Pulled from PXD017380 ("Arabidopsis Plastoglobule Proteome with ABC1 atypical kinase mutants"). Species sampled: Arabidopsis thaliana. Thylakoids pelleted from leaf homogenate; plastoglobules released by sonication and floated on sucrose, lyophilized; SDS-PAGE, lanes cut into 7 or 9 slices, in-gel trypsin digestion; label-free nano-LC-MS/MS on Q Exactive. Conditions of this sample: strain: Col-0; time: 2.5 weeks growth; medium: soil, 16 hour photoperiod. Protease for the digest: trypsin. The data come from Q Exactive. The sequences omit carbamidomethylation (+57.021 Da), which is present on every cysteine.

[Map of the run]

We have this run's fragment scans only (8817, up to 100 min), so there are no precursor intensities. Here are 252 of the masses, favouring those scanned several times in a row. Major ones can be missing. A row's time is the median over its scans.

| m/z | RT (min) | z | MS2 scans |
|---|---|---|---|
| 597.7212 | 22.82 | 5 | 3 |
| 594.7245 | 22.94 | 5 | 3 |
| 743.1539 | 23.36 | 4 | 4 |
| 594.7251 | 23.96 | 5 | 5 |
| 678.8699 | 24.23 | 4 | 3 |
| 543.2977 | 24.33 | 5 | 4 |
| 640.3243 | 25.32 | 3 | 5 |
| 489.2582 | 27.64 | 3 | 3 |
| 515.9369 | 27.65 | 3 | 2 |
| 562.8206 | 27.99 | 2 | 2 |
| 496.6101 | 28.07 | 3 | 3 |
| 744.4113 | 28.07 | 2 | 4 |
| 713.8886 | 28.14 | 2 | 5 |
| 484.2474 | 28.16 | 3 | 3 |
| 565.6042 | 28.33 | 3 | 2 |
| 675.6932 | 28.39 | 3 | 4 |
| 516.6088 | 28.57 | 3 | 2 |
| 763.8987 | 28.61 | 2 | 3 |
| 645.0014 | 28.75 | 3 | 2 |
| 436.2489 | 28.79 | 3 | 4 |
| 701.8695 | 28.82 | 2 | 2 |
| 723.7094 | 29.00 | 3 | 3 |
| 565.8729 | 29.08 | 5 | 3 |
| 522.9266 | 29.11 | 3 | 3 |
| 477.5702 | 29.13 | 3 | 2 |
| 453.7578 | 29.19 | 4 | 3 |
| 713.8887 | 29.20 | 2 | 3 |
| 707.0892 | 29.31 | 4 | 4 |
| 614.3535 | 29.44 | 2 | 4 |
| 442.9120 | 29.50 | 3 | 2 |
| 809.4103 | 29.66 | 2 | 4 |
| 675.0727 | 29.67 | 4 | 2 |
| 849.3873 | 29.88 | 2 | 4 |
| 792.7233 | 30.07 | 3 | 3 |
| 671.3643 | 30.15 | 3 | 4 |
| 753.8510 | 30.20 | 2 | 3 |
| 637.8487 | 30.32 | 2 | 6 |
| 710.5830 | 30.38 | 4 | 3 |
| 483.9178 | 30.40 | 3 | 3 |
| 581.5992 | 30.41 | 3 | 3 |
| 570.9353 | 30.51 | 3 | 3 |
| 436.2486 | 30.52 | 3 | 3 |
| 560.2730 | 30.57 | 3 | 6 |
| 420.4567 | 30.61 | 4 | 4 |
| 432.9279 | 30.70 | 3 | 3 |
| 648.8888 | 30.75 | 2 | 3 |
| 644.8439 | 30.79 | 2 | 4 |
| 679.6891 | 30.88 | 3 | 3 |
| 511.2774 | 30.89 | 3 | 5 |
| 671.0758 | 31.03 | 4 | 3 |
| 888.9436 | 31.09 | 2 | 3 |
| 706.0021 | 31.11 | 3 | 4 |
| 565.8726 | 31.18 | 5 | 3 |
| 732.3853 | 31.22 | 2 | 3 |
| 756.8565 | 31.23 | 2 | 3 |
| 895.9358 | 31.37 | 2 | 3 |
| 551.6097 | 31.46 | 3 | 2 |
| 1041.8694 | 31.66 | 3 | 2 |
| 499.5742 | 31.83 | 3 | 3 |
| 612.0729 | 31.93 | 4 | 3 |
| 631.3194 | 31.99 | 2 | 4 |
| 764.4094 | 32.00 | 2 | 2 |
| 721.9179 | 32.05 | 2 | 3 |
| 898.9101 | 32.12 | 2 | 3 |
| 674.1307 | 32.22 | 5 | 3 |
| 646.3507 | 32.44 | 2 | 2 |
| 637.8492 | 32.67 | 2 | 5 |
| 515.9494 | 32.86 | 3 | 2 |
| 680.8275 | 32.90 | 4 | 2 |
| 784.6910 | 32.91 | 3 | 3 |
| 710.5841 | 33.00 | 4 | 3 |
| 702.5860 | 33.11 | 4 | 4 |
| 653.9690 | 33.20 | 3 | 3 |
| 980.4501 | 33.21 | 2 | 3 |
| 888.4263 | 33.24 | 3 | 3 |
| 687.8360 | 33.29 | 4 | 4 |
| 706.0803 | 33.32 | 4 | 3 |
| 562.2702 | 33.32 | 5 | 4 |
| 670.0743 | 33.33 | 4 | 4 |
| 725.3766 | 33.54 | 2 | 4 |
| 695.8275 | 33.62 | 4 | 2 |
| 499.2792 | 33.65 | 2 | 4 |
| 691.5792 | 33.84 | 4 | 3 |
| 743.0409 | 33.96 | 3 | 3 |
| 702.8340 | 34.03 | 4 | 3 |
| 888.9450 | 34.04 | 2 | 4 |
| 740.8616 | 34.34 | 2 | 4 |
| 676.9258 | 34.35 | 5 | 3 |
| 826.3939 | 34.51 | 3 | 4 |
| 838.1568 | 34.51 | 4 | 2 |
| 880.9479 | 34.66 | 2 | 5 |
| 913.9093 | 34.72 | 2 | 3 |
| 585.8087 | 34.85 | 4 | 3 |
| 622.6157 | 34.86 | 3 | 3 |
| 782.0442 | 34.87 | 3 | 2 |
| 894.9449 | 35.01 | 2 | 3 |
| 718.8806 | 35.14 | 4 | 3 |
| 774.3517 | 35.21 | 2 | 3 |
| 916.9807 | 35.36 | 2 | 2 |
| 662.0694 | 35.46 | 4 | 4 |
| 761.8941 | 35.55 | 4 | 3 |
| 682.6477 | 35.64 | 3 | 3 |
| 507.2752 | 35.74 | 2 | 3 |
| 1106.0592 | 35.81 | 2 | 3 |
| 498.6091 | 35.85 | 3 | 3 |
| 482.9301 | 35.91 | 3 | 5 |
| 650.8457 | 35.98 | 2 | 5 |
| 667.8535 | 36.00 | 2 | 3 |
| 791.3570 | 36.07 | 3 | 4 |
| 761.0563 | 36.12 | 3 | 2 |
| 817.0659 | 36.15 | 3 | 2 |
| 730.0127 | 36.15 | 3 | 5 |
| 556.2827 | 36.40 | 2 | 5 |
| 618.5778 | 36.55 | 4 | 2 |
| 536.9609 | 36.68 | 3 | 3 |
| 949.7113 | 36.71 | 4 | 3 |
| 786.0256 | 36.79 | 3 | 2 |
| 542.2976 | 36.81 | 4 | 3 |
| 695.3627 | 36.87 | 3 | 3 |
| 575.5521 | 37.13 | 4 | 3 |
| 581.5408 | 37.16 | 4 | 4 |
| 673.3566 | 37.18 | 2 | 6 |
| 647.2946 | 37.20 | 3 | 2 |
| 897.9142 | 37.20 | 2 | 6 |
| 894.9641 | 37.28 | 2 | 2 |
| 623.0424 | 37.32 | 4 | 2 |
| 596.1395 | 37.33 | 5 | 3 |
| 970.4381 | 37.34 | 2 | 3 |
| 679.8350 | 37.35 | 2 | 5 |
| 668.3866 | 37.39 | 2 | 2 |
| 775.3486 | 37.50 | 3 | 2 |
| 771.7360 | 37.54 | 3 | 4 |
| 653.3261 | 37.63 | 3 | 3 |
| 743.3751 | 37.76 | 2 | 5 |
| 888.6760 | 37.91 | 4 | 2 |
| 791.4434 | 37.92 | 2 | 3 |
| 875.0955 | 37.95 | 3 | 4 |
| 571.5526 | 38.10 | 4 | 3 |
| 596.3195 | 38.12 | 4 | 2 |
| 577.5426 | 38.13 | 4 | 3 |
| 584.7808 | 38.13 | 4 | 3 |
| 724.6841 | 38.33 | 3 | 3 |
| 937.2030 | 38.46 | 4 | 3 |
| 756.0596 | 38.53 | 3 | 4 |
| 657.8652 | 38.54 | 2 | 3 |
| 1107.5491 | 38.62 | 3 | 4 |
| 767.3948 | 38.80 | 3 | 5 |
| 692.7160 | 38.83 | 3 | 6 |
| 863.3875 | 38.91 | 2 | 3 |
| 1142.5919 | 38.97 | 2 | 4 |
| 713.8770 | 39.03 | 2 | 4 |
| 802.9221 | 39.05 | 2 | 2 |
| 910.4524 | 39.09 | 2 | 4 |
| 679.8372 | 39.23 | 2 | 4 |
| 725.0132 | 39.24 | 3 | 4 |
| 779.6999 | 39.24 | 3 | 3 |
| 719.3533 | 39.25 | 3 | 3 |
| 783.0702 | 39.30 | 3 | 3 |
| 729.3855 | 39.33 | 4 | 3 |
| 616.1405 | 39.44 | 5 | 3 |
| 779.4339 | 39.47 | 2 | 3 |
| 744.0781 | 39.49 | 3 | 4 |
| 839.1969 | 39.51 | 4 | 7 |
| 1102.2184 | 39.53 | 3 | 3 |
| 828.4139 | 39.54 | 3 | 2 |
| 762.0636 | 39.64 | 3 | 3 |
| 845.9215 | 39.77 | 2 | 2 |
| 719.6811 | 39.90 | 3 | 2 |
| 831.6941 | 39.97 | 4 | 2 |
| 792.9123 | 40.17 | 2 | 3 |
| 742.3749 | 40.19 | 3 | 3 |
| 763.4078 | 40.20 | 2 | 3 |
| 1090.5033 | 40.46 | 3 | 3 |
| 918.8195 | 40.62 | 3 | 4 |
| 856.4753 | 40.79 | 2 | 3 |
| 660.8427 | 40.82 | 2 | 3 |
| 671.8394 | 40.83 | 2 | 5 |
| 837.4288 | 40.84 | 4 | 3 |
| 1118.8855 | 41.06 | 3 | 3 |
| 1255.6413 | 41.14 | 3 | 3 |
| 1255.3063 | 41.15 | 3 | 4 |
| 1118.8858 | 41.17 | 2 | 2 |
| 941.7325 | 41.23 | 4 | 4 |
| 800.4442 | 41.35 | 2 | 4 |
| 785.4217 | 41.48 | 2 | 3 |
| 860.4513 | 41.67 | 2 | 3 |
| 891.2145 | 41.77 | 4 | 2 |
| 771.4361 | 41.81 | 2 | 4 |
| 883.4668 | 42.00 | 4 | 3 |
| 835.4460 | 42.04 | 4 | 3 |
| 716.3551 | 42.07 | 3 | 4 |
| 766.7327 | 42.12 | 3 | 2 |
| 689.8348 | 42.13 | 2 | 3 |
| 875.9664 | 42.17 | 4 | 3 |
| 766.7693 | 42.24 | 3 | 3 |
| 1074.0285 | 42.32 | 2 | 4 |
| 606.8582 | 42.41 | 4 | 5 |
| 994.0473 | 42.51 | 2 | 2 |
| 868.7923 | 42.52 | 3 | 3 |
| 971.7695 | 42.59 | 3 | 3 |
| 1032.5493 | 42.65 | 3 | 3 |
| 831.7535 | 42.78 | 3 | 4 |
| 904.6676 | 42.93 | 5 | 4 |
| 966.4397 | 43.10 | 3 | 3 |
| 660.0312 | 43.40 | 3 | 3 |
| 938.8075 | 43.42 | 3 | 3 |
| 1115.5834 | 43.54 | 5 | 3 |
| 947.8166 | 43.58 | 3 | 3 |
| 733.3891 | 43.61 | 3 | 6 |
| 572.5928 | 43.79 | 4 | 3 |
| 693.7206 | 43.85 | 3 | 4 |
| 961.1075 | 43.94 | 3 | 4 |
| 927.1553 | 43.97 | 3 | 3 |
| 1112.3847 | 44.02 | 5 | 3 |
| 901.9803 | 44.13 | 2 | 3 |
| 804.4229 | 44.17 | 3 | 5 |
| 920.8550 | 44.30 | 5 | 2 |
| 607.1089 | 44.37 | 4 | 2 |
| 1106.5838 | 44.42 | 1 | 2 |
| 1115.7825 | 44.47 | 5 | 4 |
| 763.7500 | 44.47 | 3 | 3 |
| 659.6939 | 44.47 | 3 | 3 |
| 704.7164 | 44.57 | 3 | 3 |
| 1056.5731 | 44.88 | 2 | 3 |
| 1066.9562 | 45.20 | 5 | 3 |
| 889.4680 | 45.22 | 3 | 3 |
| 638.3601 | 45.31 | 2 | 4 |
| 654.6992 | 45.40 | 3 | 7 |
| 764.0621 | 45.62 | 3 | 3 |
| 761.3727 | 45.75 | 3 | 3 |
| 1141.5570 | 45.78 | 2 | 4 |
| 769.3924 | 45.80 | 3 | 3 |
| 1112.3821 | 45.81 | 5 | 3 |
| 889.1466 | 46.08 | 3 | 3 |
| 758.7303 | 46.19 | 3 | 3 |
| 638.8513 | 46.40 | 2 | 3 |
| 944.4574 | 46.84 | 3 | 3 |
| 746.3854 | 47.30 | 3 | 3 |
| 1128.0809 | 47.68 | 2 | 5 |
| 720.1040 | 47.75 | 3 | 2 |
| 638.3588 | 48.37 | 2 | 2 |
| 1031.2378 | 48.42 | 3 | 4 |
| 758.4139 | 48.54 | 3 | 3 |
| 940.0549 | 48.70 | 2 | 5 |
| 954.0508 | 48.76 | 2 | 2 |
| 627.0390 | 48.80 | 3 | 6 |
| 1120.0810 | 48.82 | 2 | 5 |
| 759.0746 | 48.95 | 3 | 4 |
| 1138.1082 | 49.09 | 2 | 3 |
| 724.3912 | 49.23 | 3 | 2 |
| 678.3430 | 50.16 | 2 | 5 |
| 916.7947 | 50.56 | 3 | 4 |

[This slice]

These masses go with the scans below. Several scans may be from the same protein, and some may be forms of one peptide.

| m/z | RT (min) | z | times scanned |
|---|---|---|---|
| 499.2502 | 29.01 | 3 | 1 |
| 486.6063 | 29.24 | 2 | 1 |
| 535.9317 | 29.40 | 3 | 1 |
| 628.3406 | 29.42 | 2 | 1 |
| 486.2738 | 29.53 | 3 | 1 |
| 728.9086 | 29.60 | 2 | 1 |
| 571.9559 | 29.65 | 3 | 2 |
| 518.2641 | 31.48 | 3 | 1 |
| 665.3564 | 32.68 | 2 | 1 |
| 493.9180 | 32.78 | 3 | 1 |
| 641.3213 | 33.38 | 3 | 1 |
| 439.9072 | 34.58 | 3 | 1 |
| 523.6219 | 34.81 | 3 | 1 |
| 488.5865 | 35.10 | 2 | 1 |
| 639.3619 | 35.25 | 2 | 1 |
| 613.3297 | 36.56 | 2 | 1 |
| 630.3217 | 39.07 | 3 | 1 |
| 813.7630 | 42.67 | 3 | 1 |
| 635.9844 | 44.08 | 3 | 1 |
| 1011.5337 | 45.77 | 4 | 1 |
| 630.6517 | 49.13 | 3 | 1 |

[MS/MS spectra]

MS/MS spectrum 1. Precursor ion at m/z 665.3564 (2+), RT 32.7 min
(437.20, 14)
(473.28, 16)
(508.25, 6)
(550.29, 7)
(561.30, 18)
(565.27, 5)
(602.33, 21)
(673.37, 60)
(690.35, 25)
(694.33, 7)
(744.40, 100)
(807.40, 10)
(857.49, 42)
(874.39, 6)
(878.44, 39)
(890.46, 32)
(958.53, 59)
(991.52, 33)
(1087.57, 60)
Ions assigned: y4 = 473.28; y5 = 602.33; y6 = 673.37; y7 = 744.40; y8 = 857.49; y9 = 958.53; y10 = 1087.57
Leading candidate: EIETLAAENLAR 99%

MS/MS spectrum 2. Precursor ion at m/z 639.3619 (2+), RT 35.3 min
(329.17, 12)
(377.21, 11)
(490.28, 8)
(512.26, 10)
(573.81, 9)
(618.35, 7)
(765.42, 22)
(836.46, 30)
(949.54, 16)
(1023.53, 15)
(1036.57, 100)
Ions assigned: y3 = 377.21; y5 = 618.35; y6 = 765.42; y7 = 836.46; y8 = 949.54; y9 = 1036.57; y10-H2O^2 = 573.81
Leading candidate: LQSLAFQLTEK 99%

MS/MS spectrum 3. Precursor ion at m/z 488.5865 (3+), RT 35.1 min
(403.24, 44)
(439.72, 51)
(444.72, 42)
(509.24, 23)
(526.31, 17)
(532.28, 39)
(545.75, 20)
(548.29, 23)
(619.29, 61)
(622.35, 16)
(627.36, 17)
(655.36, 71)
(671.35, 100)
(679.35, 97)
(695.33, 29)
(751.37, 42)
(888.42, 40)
Ions assigned: y5 = 509.24; y7 = 751.37; y8 = 888.42; y8^2 = 444.72; y10^2 = 545.75; y11^2 = 619.29
Leading candidate: ILFAMHELGMSSK 90%

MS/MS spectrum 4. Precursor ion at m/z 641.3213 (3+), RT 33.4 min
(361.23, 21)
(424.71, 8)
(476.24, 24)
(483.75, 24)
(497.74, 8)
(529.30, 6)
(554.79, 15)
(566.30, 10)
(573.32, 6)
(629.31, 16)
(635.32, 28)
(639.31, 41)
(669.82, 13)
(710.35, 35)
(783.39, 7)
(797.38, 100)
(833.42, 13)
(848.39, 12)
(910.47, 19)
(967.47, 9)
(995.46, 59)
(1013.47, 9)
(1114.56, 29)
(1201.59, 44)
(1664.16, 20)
Ions assigned: y4 = 476.24; y5 = 639.31; y6 = 710.35; y7 = 797.38; y8 = 910.47; y10 = 1114.56; y11 = 1201.59; y12^2 = 669.82; y14^2 = 783.39; b5-H2O = 566.30; b8-NH3 = 848.39; b9-NH3 = 995.46; b9-H2O^2 = 497.74; b10-NH3^2 = 554.79; precursor-H2O^3 = 635.32
Leading candidate: QEVQVHSGFLSAYDSVR 99%

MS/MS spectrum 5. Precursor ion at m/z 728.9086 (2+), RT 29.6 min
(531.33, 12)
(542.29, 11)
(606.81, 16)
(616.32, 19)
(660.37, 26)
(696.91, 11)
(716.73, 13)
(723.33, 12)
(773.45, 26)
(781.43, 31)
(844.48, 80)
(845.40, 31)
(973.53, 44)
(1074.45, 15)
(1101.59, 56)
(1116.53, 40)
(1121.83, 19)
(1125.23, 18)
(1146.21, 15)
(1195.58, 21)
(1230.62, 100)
Ions assigned: y4 = 531.33; y5 = 660.37; y6 = 773.45; y7 = 844.48; y8 = 973.53; y9 = 1101.59; y10 = 1230.62; y9-H2O^2 = 542.29; y10-H2O^2 = 606.81
Leading candidate: LIEQEAIELKDR 99%

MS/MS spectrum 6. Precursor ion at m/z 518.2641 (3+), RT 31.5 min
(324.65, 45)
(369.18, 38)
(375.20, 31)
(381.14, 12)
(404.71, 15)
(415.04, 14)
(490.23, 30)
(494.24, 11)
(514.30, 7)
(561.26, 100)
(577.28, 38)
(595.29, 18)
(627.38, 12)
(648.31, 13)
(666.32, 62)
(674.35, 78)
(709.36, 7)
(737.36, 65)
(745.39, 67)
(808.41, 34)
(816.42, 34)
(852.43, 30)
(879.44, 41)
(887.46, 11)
Ions assigned: y3 = 375.20; y4 = 490.23; y5 = 561.26; y6 = 674.35; y7 = 745.39; y8 = 816.42; y9 = 887.46; b5 = 494.24; b6 = 595.29; b7 = 666.32; b8 = 737.36; b8^2 = 369.18; b9 = 808.41; b9^2 = 404.71; b10 = 879.44; b6-H2O = 577.28; b7-H2O = 648.31; b7-H2O^2 = 324.65; a8 = 709.36
Leading candidate: HAGDLTAAAALADEAR 99%

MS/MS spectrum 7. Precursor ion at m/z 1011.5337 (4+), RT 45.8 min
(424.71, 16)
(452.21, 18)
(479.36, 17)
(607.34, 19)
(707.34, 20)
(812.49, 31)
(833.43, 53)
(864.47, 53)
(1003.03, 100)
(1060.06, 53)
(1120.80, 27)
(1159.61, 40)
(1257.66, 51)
Ions assigned: y4 = 607.34; y6 = 833.43; y15^2 = 864.47; y17^2 = 1003.03; y20^2 = 1159.61; b6 = 707.34
Leading candidate: DVVYTEPLEIQAGNPVTVLYNPANTVLNGKPEVWFR 60%; anything else 40%

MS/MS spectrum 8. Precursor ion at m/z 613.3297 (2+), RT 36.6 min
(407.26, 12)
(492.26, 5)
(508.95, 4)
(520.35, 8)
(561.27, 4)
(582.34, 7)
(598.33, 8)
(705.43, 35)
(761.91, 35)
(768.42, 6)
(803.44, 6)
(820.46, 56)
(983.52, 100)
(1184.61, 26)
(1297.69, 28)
Ions assigned: y3 = 407.26; y4 = 520.35; y6 = 705.43; y7 = 820.46; y8 = 983.52; y8^2 = 492.26; y7-NH3 = 803.44
Leading candidate: EIYDGQLFIK 99%

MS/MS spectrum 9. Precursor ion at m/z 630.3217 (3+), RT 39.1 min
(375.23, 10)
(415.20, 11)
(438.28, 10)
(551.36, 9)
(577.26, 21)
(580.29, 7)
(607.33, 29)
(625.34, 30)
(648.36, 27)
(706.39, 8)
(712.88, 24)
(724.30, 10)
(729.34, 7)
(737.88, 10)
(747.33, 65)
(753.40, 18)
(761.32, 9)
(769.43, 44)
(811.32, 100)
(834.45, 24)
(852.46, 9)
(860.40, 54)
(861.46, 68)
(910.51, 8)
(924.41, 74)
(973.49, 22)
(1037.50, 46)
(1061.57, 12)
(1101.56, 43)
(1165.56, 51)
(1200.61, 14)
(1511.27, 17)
Ions assigned: y5 = 577.26; y6 = 724.30; y7 = 811.32; y8 = 924.41; y9 = 1037.50; y10 = 1165.56; y13^2 = 737.88; b5 = 415.20; b7 = 625.34; b9 = 852.46; y7-CH4SO = 747.33; y10-CH4SO = 1101.56; b7-H2O = 607.33; b8-H2O = 706.39; b9-H2O = 834.45; int(PLVQ) = 438.28
Leading candidate: NAAGTPLVQILSM[Oxidation]SEGER 90%

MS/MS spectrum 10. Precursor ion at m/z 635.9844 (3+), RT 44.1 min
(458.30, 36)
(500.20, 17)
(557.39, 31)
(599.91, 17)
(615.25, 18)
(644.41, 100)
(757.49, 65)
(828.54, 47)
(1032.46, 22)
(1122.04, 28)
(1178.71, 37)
Ions assigned: y4 = 458.30; y5 = 557.39; y6 = 644.41; y7 = 757.49; y8 = 828.54; b5-H2O = 500.20
Leading candidate: EATESYM[Oxidation]SYALSVLLGR 90%

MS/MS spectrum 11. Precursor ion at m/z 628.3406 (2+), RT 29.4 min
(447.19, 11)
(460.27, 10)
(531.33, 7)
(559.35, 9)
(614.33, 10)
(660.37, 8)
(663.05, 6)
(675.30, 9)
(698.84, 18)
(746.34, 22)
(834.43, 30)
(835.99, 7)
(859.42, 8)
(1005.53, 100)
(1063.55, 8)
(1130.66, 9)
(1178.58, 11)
Ions assigned: y4 = 460.27; y5 = 559.35; y9 = 1005.53; int(PAYD) = 447.19; int(PAYDVE) = 675.30
Leading candidate: HLPAYDVEAIK 90%

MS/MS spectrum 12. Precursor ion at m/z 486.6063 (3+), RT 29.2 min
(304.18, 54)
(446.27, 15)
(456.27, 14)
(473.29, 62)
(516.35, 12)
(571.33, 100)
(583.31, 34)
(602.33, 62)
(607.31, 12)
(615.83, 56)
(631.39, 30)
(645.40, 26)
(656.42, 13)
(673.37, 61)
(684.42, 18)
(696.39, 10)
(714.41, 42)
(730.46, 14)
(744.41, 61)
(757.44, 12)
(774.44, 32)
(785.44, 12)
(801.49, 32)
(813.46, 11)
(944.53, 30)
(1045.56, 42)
Compared with scan 1, the neutral mass is about 128.10 Da heavier. The peaks in common include scan 1's y4, y5, y6 and y7.
Ions assigned: y4 = 473.29; y5 = 602.33; y6 = 673.37; y7 = 744.41; b6 = 714.41; b7 = 785.44; b5-H2O = 583.31; b6-H2O = 696.39
Leading candidate: KEIETLAAENLAR 90%
Another precursor seems to contribute: RFPIGLEEQIKK (3+), giving b2 = 304.18; y4 = 516.35; b5 = 571.33; y5 = 645.40; b6 = 684.42; y6 = 774.44

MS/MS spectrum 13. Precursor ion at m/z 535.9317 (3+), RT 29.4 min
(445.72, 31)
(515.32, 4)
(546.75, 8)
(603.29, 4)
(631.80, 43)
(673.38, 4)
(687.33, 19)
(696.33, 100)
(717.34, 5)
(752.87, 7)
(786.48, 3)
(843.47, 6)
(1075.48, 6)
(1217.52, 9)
Ions assigned: y7^2 = 445.72; y9^2 = 546.75; y10^2 = 603.29; y11^2 = 631.80; y12^2 = 696.33; y13^2 = 752.87; y9-NH3 = 1075.48; y12-H2O^2 = 687.33
Leading candidate: TLEGISDIRDESDR 90%

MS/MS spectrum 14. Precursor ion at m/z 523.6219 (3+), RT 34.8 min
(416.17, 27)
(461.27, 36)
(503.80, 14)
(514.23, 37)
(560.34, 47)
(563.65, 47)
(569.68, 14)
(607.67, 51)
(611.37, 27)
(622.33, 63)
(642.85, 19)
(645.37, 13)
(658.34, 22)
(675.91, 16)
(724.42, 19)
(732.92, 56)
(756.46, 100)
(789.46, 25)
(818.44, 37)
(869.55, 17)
Ions assigned: y5 = 461.27; y6 = 560.34; y8 = 756.46; y9 = 869.55; y12^2 = 642.85
Leading candidate: NGLDYHLPVVGGISK 90%

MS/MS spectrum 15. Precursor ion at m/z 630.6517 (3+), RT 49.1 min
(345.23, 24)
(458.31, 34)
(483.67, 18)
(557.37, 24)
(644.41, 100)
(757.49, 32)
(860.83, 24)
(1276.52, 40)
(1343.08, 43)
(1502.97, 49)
Against scan 10, the neutral mass is about 16.00 Da lighter. Recurring here: scan 10's y4, y6 and y7.
Ions assigned: y3 = 345.23; y4 = 458.31; y5 = 557.37; y6 = 644.41; y7 = 757.49
Leading candidate: EATESYMSYALSVLLGR 90%

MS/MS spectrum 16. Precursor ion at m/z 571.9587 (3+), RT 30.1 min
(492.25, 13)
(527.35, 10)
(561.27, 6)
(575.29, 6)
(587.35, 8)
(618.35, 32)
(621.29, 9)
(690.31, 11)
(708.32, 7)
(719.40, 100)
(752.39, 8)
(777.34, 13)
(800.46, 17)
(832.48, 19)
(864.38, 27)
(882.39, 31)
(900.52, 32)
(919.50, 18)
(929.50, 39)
Ions assigned: y5 = 618.35; y6 = 719.40; y7 = 832.48; y8 = 919.50; b4 = 492.25; b5 = 621.29; b6 = 708.32; b8 = 882.39; b6-H2O = 690.31; b7-H2O = 777.34; b8-H2O = 864.38
Leading candidate: KFTDESSSLTEQITK 99%

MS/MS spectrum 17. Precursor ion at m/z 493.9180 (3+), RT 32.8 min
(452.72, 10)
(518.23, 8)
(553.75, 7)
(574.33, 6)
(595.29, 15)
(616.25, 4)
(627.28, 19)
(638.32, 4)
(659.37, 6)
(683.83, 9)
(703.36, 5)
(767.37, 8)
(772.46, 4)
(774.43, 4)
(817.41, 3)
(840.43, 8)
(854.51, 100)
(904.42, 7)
Relative to scan 3, this peptide measures about 15.99 Da heavier. Moved by the same mass, divided by the ion's charge: that scan's y7 to 767.37, y8 to 904.42, y8^2 to 452.72, y10^2 to 553.75, y11^2 to 627.28.
Ions assigned: y6 = 638.32; y7 = 767.37; y8 = 904.42; y8^2 = 452.72; y9^2 = 518.23; y10^2 = 553.75; y11^2 = 627.28; y12^2 = 683.83; y7-CH4SO = 703.36; y8-CH4SO = 840.43; y11-CH4SO^2 = 595.29
Leading candidate: ILFAMHELGM[Oxidation]SSK 99%

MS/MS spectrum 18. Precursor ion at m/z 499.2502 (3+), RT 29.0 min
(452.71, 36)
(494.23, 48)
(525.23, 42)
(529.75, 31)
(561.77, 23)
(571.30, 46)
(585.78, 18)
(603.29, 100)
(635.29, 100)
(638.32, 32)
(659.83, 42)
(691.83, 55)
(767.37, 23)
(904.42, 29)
Compared with scan 17, this peptide measures about 16.00 Da heavier. Shared peaks include that scan's y6, y7, y8 and y8^2. Shifted by that mass, divided by the ion's charge: that scan's y11^2 to 635.29, y12^2 to 691.83.
Ions assigned: y5 = 525.23; y6 = 638.32; y7 = 767.37; y8 = 904.42; y8^2 = 452.71; y11^2 = 635.29; y12^2 = 691.83; y11-CH4SO^2 = 603.29; y12-CH4SO^2 = 659.83
Leading candidate: ILFAM[Oxidation]HELGM[Oxidation]SSK 99%

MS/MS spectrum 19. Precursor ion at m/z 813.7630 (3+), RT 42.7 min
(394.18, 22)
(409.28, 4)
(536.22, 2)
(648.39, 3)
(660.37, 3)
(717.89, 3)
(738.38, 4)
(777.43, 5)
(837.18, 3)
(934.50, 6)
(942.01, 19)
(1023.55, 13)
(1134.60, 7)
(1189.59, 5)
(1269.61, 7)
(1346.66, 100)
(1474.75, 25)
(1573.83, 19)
Ions assigned: y5 = 648.39; y6 = 777.43; y9 = 1134.60; y11 = 1346.66; y12 = 1474.75; y13 = 1573.83; y16^2 = 942.01; y17^2 = 1023.55; b3 = 394.18; int(PVIV) = 409.28
Leading candidate: M[Oxidation]FVYPVIVKPDEDIEVFLNR 90%

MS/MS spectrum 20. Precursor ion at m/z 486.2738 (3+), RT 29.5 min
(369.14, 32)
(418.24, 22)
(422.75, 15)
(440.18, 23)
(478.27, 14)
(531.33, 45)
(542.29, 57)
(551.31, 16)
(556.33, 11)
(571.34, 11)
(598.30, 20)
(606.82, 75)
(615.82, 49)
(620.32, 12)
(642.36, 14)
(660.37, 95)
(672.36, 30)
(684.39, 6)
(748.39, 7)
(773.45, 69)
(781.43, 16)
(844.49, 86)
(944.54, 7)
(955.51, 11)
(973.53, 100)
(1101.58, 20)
Same neutral mass as scan 5, in a different charge state and at about the same time. Recurring here: that scan's y4, y5, y6, y7, y8 and y9.
Ions assigned: y3 = 418.24; y4 = 531.33; y5 = 660.37; y6 = 773.45; y7 = 844.49; y7^2 = 422.75; y8 = 973.53; y9 = 1101.58; y9^2 = 551.31; y10^2 = 615.82; y11^2 = 672.36; y5-H2O = 642.36; y8-H2O = 955.51; y8-H2O^2 = 478.27; y9-H2O^2 = 542.29; y10-H2O^2 = 606.82
Leading candidate: LIEQEAIELKDR 99%

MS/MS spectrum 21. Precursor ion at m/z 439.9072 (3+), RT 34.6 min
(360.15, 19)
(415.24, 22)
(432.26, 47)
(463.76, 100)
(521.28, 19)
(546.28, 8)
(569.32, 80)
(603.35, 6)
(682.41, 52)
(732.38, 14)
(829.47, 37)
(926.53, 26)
Ions assigned: y4 = 432.26; y5 = 569.32; y6 = 682.41; y7 = 829.47; y7^2 = 415.24; y8 = 926.53; y8^2 = 463.76; y9^2 = 521.28
Leading candidate: IYDPFLHGISR 99%

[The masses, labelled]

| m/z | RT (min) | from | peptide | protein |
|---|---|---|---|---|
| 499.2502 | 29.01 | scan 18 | ILFAM[Oxidation]HELGM[Oxidation]SSK | GYRA |
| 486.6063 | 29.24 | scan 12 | KEIETLAAENLAR | SS3 |
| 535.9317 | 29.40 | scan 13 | TLEGISDIRDESDR | GYRA |
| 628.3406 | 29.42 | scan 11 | HLPAYDVEAIK | hypothetical protein (A0A7G2EXT7) |
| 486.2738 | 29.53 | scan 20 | LIEQEAIELKDR | GYRA |
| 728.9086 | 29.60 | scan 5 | LIEQEAIELKDR | GYRA |
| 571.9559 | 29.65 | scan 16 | KFTDESSSLTEQITK | GYRA |
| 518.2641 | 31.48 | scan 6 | HAGDLTAAAALADEAR | NAA15 |
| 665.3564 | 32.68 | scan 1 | EIETLAAENLAR | SS3 |
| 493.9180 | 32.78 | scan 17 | ILFAMHELGM[Oxidation]SSK | GYRA |
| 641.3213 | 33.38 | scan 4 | QEVQVHSGFLSAYDSVR | hypothetical protein (A0A7G2EWY0) |
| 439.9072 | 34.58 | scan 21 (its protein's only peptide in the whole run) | IYDPFLHGISR | TIC214 (rests on one peptide) |
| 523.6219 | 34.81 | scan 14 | NGLDYHLPVVGGISK | SS3 |
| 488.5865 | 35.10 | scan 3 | ILFAMHELGMSSK | GYRA |
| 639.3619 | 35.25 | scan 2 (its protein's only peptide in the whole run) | LQSLAFQLTEK | TIF3C1 (rests on one peptide) |
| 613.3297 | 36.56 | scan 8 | EIYDGQLFIK | hypothetical protein (A0A7G2EWY0) |
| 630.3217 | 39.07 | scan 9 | NAAGTPLVQILSM[Oxidation]SEGER | GYRA |
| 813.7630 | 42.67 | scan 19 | M[Oxidation]FVYPVIVKPDEDIEVFLNR | SS3 |
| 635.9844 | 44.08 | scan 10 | EATESYM[Oxidation]SYALSVLLGR | GYRA |
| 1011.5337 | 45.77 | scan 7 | DVVYTEPLEIQAGNPVTVLYNPANTVLNGKPEVWFR (uncertain) | SS3, if the peptide is right |
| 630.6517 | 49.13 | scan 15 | EATESYMSYALSVLLGR | GYRA |

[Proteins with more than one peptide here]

- Scans 1, 12, 14 and 19: 4 peptides of Starch synthase 3, chloroplastic/amyloplastic (SS3, F4IAG2). These scans cover residues 127-139, 143-162 and 576-590 of its 1042 residues. Scan 7 may belong here too.
- Scans 3, 5, 9, 10, 13, 15, 16, 17, 18 and 20: 6 peptides of DNA gyrase subunit A, chloroplastic/mitochondrial (GYRA, Q9CAF6). These scans cover residues 109-125, 141-153, 380-393, 534-548, 562-573 and 675-692 of its 950 residues.
- Scans 4 and 8: 2 peptides of hypothetical protein (AT9943_LOCUS15482, A0A7G2EWY0). These scans cover residues 114-123 and 626-642 of its 875 residues.